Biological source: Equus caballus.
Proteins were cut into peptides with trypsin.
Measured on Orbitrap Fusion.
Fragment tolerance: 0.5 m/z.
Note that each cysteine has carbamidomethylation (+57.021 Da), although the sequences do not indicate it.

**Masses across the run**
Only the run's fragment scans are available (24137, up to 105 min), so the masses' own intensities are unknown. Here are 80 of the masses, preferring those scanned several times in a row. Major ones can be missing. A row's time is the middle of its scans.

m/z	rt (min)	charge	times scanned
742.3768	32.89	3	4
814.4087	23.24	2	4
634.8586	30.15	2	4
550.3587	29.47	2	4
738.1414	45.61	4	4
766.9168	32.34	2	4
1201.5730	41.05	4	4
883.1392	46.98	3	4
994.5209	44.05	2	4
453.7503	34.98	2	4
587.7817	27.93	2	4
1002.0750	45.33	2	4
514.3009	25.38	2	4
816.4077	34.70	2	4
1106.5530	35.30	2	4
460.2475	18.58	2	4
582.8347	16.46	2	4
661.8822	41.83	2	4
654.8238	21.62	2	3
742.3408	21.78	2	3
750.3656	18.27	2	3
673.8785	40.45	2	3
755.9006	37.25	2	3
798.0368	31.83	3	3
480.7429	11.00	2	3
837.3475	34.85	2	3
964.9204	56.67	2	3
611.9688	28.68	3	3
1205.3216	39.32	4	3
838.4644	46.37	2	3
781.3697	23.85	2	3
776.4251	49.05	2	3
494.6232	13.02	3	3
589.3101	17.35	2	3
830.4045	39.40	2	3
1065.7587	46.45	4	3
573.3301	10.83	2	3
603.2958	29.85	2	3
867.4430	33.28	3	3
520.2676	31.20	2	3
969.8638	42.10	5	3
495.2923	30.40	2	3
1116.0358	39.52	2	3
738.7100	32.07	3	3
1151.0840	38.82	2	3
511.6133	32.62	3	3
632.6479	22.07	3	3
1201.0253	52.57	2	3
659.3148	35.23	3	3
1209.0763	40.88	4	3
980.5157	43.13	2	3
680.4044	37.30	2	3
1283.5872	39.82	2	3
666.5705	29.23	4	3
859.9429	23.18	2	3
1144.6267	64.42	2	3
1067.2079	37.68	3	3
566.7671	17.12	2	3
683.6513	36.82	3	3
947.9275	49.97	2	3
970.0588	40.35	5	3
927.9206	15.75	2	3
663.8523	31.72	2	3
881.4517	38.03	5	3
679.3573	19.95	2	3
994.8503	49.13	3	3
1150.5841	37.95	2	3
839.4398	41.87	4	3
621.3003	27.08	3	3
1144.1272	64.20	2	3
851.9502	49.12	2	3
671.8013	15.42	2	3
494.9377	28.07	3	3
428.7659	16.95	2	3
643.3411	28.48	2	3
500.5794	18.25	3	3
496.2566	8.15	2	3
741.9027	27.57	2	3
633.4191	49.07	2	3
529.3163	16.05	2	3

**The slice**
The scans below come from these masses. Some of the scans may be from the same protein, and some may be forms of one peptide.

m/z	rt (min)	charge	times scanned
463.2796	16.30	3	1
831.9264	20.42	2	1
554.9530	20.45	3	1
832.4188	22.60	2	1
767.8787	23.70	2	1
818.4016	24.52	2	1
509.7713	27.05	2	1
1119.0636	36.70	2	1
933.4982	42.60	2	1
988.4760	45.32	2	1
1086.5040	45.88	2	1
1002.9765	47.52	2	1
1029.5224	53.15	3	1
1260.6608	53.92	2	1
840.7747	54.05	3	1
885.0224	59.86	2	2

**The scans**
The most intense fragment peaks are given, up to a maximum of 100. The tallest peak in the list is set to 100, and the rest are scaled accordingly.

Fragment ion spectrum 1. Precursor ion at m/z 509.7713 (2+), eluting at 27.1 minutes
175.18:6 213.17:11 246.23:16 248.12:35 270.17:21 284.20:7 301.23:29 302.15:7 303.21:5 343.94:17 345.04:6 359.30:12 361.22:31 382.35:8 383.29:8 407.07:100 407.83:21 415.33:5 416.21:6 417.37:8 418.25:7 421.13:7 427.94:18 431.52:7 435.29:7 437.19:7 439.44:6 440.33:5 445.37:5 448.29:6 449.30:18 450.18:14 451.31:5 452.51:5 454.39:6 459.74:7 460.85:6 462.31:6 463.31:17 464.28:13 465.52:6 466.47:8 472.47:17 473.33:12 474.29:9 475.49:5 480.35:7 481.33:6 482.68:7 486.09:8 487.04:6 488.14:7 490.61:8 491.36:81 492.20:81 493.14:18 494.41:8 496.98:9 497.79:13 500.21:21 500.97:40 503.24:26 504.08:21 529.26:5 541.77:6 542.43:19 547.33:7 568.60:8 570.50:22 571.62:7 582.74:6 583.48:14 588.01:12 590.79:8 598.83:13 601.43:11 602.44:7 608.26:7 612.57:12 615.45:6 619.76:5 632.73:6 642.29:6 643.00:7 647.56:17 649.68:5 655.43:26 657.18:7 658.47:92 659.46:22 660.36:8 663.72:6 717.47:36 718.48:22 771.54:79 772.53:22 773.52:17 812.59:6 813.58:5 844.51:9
Candidate: SCIGELLAR (confidence 99%)
Labelled peaks:
175.18	y1
246.23	y2
359.30	y3
472.47	y4
601.43	y5
301.23	y5 2+
658.47	y6
771.54	y7
466.47	y8 2+
248.12	b2
361.22	b3
547.33	b5
844.51	b8
529.26	b5-H2O
642.29	b6-H2O
500.97	prec-H2O 2+
659.46	y6 M+1
772.53	y7 M+1

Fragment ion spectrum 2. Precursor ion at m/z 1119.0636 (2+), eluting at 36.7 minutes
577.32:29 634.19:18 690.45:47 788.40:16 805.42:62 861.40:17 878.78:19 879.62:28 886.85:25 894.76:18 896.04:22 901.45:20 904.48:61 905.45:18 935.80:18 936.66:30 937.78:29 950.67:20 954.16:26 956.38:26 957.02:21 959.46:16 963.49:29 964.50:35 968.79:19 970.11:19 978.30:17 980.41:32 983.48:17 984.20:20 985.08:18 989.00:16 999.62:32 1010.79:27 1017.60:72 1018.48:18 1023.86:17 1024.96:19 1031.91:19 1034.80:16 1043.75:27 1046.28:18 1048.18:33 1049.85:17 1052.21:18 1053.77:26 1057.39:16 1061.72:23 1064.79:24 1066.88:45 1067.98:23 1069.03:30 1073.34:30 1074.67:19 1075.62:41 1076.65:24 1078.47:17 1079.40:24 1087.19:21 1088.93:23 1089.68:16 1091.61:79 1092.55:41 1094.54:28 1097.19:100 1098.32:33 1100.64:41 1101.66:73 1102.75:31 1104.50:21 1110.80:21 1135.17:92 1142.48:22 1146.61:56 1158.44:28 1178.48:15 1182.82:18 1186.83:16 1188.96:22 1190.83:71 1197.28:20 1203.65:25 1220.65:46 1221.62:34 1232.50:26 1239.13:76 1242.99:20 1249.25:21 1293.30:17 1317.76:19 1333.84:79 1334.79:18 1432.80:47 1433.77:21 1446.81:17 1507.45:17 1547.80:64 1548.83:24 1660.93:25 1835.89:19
Candidate: LGEYNIEVVEGNEQFINAAK (confidence 90%)
Labelled peaks:
1091.61	y10
1220.65	y11
1547.80	y14
1660.93	y15
577.32	b5
690.45	b6
1017.60	b9
1146.61	b10
1203.65	b11
1317.76	b12
1446.81	b13
901.45	b8-NH3
999.62	b9-H2O
1018.48	b9 M+1
1092.55	y10 M+1
1221.62	y11 M+1
1548.83	y14 M+1

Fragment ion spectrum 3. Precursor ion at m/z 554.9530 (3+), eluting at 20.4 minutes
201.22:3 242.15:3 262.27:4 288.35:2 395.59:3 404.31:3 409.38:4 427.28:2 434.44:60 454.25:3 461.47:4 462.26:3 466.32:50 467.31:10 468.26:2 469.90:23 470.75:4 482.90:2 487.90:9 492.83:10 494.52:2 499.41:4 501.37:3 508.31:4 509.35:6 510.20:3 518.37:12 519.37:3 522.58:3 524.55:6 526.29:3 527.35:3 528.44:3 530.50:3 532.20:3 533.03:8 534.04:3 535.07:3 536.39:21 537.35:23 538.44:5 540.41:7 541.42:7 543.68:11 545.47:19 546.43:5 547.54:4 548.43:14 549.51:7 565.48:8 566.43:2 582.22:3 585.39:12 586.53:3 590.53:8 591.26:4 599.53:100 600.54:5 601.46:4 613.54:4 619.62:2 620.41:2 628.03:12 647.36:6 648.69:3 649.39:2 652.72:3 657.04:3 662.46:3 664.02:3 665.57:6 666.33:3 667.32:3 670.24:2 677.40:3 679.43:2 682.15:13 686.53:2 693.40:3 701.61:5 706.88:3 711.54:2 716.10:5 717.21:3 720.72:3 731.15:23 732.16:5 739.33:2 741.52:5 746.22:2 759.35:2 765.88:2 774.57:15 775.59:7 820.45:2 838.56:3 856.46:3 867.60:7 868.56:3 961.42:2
Candidate: KIQEEIDQNVGFSR (confidence 99%)
Labelled peaks:
262.27	y2
466.32	y4
679.43	y6
518.37	y9 2+
242.15	b2
499.41	b4
741.52	b6
856.46	b7
492.83	b8 2+
599.53	b10 2+
628.03	b11 2+
548.43	y5-NH3
590.53	b10-H2O 2+
467.31	y4 M+1

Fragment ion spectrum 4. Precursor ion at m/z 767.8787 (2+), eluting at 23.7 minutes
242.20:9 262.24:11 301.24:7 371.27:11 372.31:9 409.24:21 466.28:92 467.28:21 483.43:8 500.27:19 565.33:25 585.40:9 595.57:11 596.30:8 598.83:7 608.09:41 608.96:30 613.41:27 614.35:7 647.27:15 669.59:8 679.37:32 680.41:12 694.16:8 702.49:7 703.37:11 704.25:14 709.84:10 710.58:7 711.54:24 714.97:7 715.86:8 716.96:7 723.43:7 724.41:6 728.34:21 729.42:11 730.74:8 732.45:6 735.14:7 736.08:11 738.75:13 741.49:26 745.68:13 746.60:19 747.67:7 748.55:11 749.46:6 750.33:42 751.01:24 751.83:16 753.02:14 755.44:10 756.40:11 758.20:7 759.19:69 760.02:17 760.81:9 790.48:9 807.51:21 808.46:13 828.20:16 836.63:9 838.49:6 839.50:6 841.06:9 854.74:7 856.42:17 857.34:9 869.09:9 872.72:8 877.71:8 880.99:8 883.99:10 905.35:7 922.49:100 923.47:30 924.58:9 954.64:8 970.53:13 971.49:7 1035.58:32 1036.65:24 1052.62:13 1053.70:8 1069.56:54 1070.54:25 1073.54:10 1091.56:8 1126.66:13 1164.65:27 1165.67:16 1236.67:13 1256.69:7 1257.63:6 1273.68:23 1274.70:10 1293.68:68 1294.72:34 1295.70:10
Against scan 3, the neutral mass is about 128.09 Da lighter. Shared peaks include that scan's y2, y4 and y6. Shifted by that mass: scan 3's b4 to 371.27 (b3 here), b6 to 613.41 (b5 here), b7 to 728.34 (b6 here).
Candidate: IQEEIDQNVGFSR (confidence 99%)
Labelled peaks:
262.24	y2
409.24	y3
466.28	y4
565.33	y5
679.37	y6
807.51	y7
922.49	y8
1035.58	y9
1164.65	y10
1293.68	y11
711.54	y12 2+
242.20	b2
371.27	b3
500.27	b4
613.41	b5
728.34	b6
856.42	b7
970.53	b8
1069.56	b9
1126.66	b10
1273.68	b11
790.48	y7-NH3
702.49	y12-H2O 2+
596.30	b5-NH3
838.49	b7-H2O
1052.62	b9-NH3
1256.69	b11-NH3
585.40	a5
759.19	prec-H2O 2+
467.28	y4 M+1
614.35	b5 M+1
680.41	y6 M+1
729.42	b6 M+1
808.46	y7 M+1
857.34	b7 M+1
923.47	y8 M+1
971.49	b8 M+1
1036.65	y9 M+1
1053.70	b9-NH3 M+1
1070.54	b9 M+1
1165.67	y10 M+1
1257.63	b11-NH3 M+1
1274.70	b11 M+1
1294.72	y11 M+1

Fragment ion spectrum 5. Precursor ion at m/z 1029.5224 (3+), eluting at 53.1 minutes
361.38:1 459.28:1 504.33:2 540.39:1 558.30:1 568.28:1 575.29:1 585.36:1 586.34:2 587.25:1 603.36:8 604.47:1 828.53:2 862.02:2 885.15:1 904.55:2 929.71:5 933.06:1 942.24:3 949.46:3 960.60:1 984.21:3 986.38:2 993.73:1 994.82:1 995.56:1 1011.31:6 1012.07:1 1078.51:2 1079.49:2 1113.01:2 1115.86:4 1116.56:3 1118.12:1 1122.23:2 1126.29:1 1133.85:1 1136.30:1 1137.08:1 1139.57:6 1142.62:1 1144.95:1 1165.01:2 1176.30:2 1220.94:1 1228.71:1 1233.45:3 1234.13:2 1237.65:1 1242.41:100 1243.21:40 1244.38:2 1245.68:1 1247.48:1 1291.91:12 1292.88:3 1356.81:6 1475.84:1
Candidate: FNLEVPDDGQLPSLEGHPTAVFLIDSFK as its M+1 isotope (confidence 90%)
Labelled peaks:
929.71	y17 2+
1242.41	y23 2+
1291.91	y24 2+
942.24	y26 3+
603.36	b5
604.47	b5 M+1

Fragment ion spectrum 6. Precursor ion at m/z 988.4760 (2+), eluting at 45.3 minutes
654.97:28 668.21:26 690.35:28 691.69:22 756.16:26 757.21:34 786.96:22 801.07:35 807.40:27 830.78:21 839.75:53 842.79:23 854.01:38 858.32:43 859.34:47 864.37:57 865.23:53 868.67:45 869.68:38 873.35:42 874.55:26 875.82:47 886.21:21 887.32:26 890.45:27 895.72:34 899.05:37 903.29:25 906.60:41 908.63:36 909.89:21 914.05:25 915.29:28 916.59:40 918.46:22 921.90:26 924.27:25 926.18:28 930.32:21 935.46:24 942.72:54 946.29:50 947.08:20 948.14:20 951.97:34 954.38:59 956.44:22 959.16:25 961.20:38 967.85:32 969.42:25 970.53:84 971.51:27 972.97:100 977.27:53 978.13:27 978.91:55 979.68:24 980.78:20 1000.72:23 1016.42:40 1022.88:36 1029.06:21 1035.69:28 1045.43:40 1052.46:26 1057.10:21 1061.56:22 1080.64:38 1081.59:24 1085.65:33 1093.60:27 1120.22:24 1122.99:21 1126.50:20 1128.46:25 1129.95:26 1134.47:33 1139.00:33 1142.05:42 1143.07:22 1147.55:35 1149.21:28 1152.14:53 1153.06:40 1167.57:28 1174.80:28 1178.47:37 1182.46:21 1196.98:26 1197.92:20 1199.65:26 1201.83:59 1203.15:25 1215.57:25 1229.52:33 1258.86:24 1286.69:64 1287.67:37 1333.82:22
Candidate: not identified

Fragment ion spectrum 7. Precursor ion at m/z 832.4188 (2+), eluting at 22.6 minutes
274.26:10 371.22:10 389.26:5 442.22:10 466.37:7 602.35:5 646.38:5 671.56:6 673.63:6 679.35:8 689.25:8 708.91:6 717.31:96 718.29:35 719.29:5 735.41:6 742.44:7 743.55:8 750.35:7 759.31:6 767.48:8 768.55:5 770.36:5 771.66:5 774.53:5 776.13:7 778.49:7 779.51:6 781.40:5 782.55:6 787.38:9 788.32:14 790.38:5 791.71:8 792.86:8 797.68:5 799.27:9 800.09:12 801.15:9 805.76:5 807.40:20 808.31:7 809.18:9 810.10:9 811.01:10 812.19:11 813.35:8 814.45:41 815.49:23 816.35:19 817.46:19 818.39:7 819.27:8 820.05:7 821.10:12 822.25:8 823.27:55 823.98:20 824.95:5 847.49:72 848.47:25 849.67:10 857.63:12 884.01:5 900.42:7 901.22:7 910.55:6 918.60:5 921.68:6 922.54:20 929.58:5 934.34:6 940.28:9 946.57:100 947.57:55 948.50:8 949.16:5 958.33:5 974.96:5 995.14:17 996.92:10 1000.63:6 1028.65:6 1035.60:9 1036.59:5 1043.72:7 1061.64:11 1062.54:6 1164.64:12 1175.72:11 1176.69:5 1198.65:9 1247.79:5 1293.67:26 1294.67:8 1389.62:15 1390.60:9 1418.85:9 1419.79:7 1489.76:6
Compared with scan 4, this peptide measures about 129.08 Da heavier. Shared peaks include scan 4's y4, y6, y7, y8, y9, y10 and y11. Moved by the same mass: that scan's b2 to 371.22 (b3 here), b5 to 742.44 (b6 here), b6 to 857.63 (b7 here), b9 to 1198.65 (b10 here).
Candidate: KIQ[Deamidated]EEIDQNVGFSR (confidence 90%)
Labelled peaks:
466.37	y4
679.35	y6
807.40	y7
922.54	y8
1035.60	y9
1164.64	y10
1293.67	y11
371.22	b3
742.44	b6
857.63	b7
1198.65	b10
1489.76	b13
790.38	y7-NH3
823.27	prec-H2O 2+
808.31	y7 M+1
1036.59	y9 M+1
1294.67	y11 M+1

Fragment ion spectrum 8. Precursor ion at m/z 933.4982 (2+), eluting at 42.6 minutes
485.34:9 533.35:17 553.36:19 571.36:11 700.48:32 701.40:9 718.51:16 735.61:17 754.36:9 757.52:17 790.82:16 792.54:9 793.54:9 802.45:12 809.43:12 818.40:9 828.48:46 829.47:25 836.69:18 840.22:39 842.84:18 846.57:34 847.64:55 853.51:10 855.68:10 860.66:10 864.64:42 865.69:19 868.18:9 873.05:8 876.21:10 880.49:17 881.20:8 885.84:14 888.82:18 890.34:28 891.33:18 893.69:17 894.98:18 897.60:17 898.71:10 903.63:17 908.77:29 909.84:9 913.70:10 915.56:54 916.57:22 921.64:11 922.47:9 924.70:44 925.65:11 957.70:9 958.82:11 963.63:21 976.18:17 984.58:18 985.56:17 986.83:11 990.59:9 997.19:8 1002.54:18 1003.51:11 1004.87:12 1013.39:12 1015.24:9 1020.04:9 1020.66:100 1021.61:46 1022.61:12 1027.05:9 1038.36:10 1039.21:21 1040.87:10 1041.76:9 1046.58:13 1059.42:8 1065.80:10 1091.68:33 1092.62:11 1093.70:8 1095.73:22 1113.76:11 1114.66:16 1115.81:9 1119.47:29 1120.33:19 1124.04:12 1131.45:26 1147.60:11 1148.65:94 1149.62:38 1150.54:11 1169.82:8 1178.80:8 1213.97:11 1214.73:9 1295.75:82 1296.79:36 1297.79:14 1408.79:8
Candidate: ATIGDIFGAGVETTTSVVK (confidence 99%)
Labelled peaks:
533.35	y5
735.61	y7
864.64	y8
963.63	y9
1020.66	y10
1091.68	y11
1148.65	y12
1295.75	y13
1408.79	y14
847.64	y17 2+
571.36	b6
846.57	b9
903.63	b10
1002.54	b11
553.36	b6-H2O
700.48	b7-H2O
757.52	b8-H2O
828.48	b9-H2O
984.58	b11-H2O
718.51	b7 or y7-NH3
924.70	prec-H2O 2+
701.40	b7-H2O M+1
829.47	b9-H2O M+1
865.69	y8 M+1
1003.51	b11 M+1
1021.61	y10 M+1
1092.62	y11 M+1
1149.62	y12 M+1
1296.79	y13 M+1

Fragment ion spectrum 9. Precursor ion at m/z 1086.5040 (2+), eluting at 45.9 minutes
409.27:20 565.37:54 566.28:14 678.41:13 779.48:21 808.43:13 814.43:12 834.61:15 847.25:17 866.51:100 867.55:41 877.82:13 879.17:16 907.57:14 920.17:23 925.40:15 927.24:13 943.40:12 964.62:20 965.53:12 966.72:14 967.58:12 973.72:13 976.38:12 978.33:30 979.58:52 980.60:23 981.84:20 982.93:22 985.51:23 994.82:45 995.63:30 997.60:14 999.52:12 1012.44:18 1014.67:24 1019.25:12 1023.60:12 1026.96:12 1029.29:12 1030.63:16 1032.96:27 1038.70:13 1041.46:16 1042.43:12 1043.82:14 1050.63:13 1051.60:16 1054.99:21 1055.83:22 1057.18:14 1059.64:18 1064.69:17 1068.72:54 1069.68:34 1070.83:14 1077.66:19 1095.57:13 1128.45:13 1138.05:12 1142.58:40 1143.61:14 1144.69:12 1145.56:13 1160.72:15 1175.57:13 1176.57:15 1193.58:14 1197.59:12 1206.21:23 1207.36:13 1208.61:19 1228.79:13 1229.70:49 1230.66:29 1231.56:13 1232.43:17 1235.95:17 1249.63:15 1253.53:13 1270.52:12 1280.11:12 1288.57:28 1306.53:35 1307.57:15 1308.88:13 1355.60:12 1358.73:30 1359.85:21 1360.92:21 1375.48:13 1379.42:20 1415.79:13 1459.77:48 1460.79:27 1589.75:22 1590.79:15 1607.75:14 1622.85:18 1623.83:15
Candidate: FADDTYTESYISTIGVDFK (confidence 99%)
Labelled peaks:
409.27	y3
565.37	y5
678.41	y6
779.48	y7
866.51	y8
979.58	y9
1142.58	y10
1229.70	y11
1358.73	y12
1459.77	y13
1622.85	y14
920.17	y16 2+
814.43	b7
943.40	b8
1193.58	b10
1306.53	b11
1607.75	b14
925.40	b8-H2O
1012.44	b9-H2O
1175.57	b10-H2O
1288.57	b11-H2O
1589.75	b14-H2O
1077.66	prec-H2O 2+
566.28	y5 M+1
867.55	y8 M+1
980.60	y9 M+1
1143.61	y10 M+1
1230.66	y11 M+1
1307.57	b11 M+1
1359.85	y12 M+1
1460.79	y13 M+1
1590.79	b14-H2O M+1
1623.83	y14 M+1

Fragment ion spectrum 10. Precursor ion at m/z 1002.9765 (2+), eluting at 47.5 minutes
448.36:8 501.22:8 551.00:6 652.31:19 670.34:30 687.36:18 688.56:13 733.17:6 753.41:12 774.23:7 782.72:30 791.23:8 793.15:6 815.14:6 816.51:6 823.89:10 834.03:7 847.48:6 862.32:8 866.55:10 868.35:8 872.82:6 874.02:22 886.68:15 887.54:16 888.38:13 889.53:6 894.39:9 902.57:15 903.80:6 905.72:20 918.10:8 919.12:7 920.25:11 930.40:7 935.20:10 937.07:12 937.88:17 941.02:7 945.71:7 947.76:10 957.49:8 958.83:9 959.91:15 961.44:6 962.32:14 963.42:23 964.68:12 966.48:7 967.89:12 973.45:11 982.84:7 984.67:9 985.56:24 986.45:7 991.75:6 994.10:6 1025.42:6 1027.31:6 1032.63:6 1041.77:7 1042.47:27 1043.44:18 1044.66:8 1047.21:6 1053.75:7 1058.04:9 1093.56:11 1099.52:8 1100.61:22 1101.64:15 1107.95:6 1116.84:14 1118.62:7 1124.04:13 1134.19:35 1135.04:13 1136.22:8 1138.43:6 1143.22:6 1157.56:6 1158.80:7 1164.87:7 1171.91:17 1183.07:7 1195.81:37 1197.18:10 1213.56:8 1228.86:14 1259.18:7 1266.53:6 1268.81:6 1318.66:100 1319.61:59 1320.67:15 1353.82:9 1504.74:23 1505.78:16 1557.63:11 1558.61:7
Candidate: SNWLGEPEEPLTGFSWR (confidence 99%)
Labelled peaks:
448.36	y3
652.31	y5
753.41	y6
866.55	y7
963.42	y8
1318.66	y11
1504.74	y13
902.57	y15 2+
501.22	b4
687.36	b6
1042.47	b9
1557.63	b14
670.34	b6-NH3
1025.42	b9-NH3
994.10	prec-H2O 2+
1043.44	b9 M+1
1319.61	y11 M+1
1505.78	y13 M+1
1558.61	b14 M+1

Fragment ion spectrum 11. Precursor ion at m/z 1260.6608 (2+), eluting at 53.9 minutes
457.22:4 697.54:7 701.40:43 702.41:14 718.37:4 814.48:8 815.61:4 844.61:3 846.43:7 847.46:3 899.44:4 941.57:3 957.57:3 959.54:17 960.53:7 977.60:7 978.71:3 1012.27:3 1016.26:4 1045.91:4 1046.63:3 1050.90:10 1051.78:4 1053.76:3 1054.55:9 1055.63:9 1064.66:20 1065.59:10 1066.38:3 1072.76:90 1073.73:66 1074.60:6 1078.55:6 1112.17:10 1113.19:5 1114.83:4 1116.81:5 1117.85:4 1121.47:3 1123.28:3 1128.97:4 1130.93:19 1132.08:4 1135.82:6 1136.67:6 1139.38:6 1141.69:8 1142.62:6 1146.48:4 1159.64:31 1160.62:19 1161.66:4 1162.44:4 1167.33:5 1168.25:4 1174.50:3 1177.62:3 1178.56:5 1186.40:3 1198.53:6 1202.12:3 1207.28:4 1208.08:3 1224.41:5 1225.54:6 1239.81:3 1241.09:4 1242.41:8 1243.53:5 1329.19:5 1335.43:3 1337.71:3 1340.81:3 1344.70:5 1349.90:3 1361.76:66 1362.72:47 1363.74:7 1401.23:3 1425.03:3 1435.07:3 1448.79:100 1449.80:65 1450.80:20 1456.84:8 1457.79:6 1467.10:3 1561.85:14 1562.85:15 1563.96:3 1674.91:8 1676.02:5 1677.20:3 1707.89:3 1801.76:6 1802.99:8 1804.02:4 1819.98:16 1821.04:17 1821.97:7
Candidate: FLDPTGSQLISPSLSYLPFGAGPR (confidence 99%)
Labelled peaks:
457.22	y5
701.40	y7
814.48	y8
977.60	y9
1064.66	y10
1177.62	y11
1361.76	y13
1448.79	y14
1561.85	y15
1674.91	y16
1130.93	y22 2+
718.37	b7
846.43	b8
959.54	b9
1159.64	b11
1456.84	b14
1819.98	b17
1046.63	y10-H2O
1344.70	y13-NH3
941.57	b9-H2O
1054.55	b10-H2O
1055.63	b10-NH3
1141.69	b11-H2O
702.41	y7 M+1
815.61	y8 M+1
847.46	b8 M+1
978.71	y9 M+1
1065.59	y10 M+1
1362.72	y13 M+1
1449.80	y14 M+1
1457.79	b14 M+1
1562.85	y15 M+1
1676.02	y16 M+1
1821.04	b17 M+1

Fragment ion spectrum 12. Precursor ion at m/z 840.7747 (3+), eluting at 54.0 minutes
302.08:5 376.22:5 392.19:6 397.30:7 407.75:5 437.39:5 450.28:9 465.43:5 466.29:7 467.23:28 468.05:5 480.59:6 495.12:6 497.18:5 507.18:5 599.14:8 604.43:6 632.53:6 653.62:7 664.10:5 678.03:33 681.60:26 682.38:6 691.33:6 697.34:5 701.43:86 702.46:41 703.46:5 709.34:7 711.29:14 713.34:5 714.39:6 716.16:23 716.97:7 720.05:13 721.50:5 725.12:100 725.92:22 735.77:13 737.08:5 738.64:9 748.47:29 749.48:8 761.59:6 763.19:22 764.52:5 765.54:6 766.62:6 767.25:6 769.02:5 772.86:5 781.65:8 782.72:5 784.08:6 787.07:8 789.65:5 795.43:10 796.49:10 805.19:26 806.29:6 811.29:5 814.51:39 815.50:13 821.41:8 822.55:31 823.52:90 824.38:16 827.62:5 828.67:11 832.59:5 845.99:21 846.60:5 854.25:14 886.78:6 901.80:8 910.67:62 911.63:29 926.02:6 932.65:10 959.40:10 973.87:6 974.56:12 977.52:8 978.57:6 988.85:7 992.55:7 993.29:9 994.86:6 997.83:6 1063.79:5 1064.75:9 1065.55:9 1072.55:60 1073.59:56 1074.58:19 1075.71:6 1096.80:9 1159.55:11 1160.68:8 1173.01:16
Same neutral mass as scan 11, in a different charge state and at about the same time. Shared peaks include that scan's b11, y7, y8 and y9.
Candidate: FLDPTGSQLISPSLSYLPFGAGPR (confidence 99%)
Labelled peaks:
604.43	y6
701.43	y7
814.51	y8
977.52	y9
681.60	y13 2+
725.12	y14 2+
781.65	y15 2+
376.22	b3
1072.55	b10
1159.55	b11
854.25	b16 2+
910.67	b17 2+
1096.80	b21 2+
796.49	y8-H2O
720.05	b14-H2O 2+
1064.75	y10 or y21-NH3 2+
702.46	y7 M+1
815.50	y8 M+1
978.57	y9 M+1
1160.68	b11 M+1

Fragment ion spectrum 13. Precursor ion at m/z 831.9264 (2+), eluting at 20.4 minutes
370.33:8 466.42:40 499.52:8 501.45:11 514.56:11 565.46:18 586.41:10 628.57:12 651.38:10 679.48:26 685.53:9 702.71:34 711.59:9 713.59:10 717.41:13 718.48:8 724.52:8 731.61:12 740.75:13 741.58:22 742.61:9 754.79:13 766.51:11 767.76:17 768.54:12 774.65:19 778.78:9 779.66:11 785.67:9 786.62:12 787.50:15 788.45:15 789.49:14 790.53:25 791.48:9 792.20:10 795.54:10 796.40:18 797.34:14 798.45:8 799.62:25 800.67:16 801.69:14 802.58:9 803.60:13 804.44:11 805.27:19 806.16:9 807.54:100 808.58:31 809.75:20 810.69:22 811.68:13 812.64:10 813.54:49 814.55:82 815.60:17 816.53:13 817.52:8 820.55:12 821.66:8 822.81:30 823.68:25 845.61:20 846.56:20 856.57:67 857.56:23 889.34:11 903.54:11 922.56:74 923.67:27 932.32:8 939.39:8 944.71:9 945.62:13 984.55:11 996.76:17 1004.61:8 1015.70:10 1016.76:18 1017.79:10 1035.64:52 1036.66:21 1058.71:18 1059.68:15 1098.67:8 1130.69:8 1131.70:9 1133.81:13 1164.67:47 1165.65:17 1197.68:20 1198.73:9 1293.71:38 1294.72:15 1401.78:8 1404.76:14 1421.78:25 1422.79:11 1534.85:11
Same neutral mass as scan 3, in a different charge state and at about the same time. Shared peaks include that scan's b4, b6, b7, y4 and y6.
Candidate: KIQEEIDQNVGFSR (confidence 99%)
Labelled peaks:
466.42	y4
565.46	y5
679.48	y6
807.54	y7
922.56	y8
1035.64	y9
1164.67	y10
1293.71	y11
1421.78	y12
711.59	y12 2+
1534.85	y13
370.33	b3
499.52	b4
628.57	b5
741.58	b6
856.57	b7
984.55	b8
1098.67	b9
1197.68	b10
1401.78	b12
790.53	y7-NH3
1404.76	y12-NH3
724.52	b6-NH3
713.59	a6
822.81	prec-H2O 2+
742.61	b6 M+1
791.48	y7-NH3 M+1
808.58	y7 M+1
857.56	b7 M+1
923.67	y8 M+1
1036.66	y9 M+1
1165.65	y10 M+1
1198.73	b10 M+1
1294.72	y11 M+1
1422.79	y12 M+1

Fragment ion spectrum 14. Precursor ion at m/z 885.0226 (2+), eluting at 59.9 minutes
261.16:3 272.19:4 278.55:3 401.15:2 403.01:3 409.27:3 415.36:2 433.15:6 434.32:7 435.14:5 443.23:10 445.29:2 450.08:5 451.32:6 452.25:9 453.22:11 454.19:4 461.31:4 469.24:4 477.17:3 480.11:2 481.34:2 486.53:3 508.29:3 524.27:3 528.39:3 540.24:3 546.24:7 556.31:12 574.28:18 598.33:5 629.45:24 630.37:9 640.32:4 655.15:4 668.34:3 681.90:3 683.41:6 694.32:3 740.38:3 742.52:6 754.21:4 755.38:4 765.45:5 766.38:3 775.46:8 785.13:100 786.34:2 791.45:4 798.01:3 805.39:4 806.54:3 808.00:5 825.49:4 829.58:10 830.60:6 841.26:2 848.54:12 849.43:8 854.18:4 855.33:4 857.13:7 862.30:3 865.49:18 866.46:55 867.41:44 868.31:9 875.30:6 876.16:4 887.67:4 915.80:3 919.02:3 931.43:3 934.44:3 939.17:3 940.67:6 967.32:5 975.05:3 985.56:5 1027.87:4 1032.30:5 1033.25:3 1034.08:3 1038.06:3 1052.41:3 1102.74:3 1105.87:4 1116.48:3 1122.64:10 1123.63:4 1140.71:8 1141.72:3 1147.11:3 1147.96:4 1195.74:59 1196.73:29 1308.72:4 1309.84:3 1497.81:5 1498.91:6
Candidate: SLPYLPLVGSLPFLPR (confidence 99%)
Labelled peaks:
272.19	y2
629.45	y5
742.52	y6
829.58	y7
985.56	y9
1195.74	y11
785.13	y14 2+
461.31	b4
574.28	b5
940.67	b9
1140.71	b11
443.23	b4-H2O
556.31	b5-H2O
865.49	b8-H2O
1122.64	b11-H2O
630.37	y5 M+1
830.60	y7 M+1
1123.63	b11-H2O M+1
1141.72	b11 M+1
1196.73	y11 M+1

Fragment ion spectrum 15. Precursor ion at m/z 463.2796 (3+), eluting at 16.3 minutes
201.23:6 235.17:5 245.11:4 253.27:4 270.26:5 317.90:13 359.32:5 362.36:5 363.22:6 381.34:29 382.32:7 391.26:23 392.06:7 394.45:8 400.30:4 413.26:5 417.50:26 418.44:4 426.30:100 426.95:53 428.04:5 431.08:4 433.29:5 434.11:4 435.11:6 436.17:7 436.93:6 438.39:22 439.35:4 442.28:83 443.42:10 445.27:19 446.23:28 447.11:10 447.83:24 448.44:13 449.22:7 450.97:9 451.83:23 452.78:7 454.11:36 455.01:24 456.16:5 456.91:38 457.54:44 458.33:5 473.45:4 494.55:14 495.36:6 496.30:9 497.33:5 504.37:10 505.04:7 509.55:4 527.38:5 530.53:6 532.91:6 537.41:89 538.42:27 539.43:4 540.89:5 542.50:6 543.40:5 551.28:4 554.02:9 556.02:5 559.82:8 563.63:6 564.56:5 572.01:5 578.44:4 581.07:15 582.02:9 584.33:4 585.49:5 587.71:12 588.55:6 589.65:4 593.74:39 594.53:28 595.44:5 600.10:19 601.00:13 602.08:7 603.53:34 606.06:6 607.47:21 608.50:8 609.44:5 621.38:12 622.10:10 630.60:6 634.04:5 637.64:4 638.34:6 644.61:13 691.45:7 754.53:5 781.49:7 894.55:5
Candidate: IRPVAPM[Oxidation]LIPHK (confidence 99%)
Labelled peaks:
381.34	y3
494.55	y4
607.47	y5
754.53	y6
426.30	y7 2+
270.26	b2
537.41	b5
317.90	b6 2+
781.49	b7
391.26	b7 2+
894.55	b8
447.83	b8 2+
504.37	b9 2+
621.38	b11 2+
457.54	prec-H2O 3+
382.32	y3 M+1
495.36	y4 M+1
538.42	b5 M+1
608.50	y5 M+1

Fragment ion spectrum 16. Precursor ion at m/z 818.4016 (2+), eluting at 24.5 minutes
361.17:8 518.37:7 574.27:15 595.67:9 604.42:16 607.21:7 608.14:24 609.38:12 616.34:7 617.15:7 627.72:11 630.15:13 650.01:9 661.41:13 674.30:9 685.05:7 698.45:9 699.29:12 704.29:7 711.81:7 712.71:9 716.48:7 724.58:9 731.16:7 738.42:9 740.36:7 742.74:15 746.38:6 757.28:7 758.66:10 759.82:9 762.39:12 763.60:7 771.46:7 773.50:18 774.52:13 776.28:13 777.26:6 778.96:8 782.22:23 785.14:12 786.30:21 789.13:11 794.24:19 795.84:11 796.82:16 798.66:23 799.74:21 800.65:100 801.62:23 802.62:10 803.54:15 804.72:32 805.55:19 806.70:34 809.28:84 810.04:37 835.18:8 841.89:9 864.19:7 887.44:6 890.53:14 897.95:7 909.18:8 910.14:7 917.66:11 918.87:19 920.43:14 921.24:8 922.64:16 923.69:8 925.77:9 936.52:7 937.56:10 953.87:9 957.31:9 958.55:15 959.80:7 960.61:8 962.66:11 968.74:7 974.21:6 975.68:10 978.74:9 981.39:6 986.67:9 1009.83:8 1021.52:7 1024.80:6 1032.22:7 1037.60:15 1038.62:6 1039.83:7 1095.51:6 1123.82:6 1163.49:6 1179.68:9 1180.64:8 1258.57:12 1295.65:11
Candidate: QLVEEFQTSGGVGER (confidence 99%)
Labelled peaks:
361.17	y3
574.27	y6
661.41	y7
762.39	y8
890.53	y9
1037.60	y10
1295.65	y12
746.38	b6
975.68	b8
958.55	b8-NH3
1258.57	b12-NH3
809.28	prec-H2O 2+
1038.62	y10 M+1

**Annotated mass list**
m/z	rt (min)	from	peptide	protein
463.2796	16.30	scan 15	IRPVAPM[Oxidation]LIPHK	CYP17A1
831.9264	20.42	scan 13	KIQEEIDQNVGFSR	CYP17A1
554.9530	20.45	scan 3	KIQEEIDQNVGFSR	CYP17A1
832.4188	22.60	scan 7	KIQ[Deamidated]EEIDQNVGFSR	CYP17A1
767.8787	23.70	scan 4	IQEEIDQNVGFSR	CYP17A1
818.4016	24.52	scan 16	QLVEEFQTSGGVGER	CRAT
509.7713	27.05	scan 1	SCIGELLAR	CYP17A1
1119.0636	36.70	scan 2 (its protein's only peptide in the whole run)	LGEYNIEVVEGNEQFINAAK	trypsin (A0A9L0TLD5) (rests on one peptide)
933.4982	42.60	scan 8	ATIGDIFGAGVETTTSVVK	CYP17A1
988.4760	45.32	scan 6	unlabelled	-
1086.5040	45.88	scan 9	FADDTYTESYISTIGVDFK	RAB1A
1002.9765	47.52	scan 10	SNWLGEPEEPLTGFSWR	ATL3
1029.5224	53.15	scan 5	FNLEVPDDGQLPSLEGHPTAVFLIDSFK as its M+1 isotope	CYP17A1
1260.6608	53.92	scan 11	FLDPTGSQLISPSLSYLPFGAGPR	CYP17A1
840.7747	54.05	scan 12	FLDPTGSQLISPSLSYLPFGAGPR	CYP17A1
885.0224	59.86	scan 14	SLPYLPLVGSLPFLPR	CYP17A1

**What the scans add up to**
- Scans 1, 3, 4, 5, 7, 8, 11, 12, 13, 14 and 15: 8 peptides of Steroid 17-alpha-hydroxylase/17,20 lyase (CYP17A1, Q95328). These scans cover residues 30-45, 294-312, 327-340, 363-374, 417-449 and 463-490 of its 508 residues.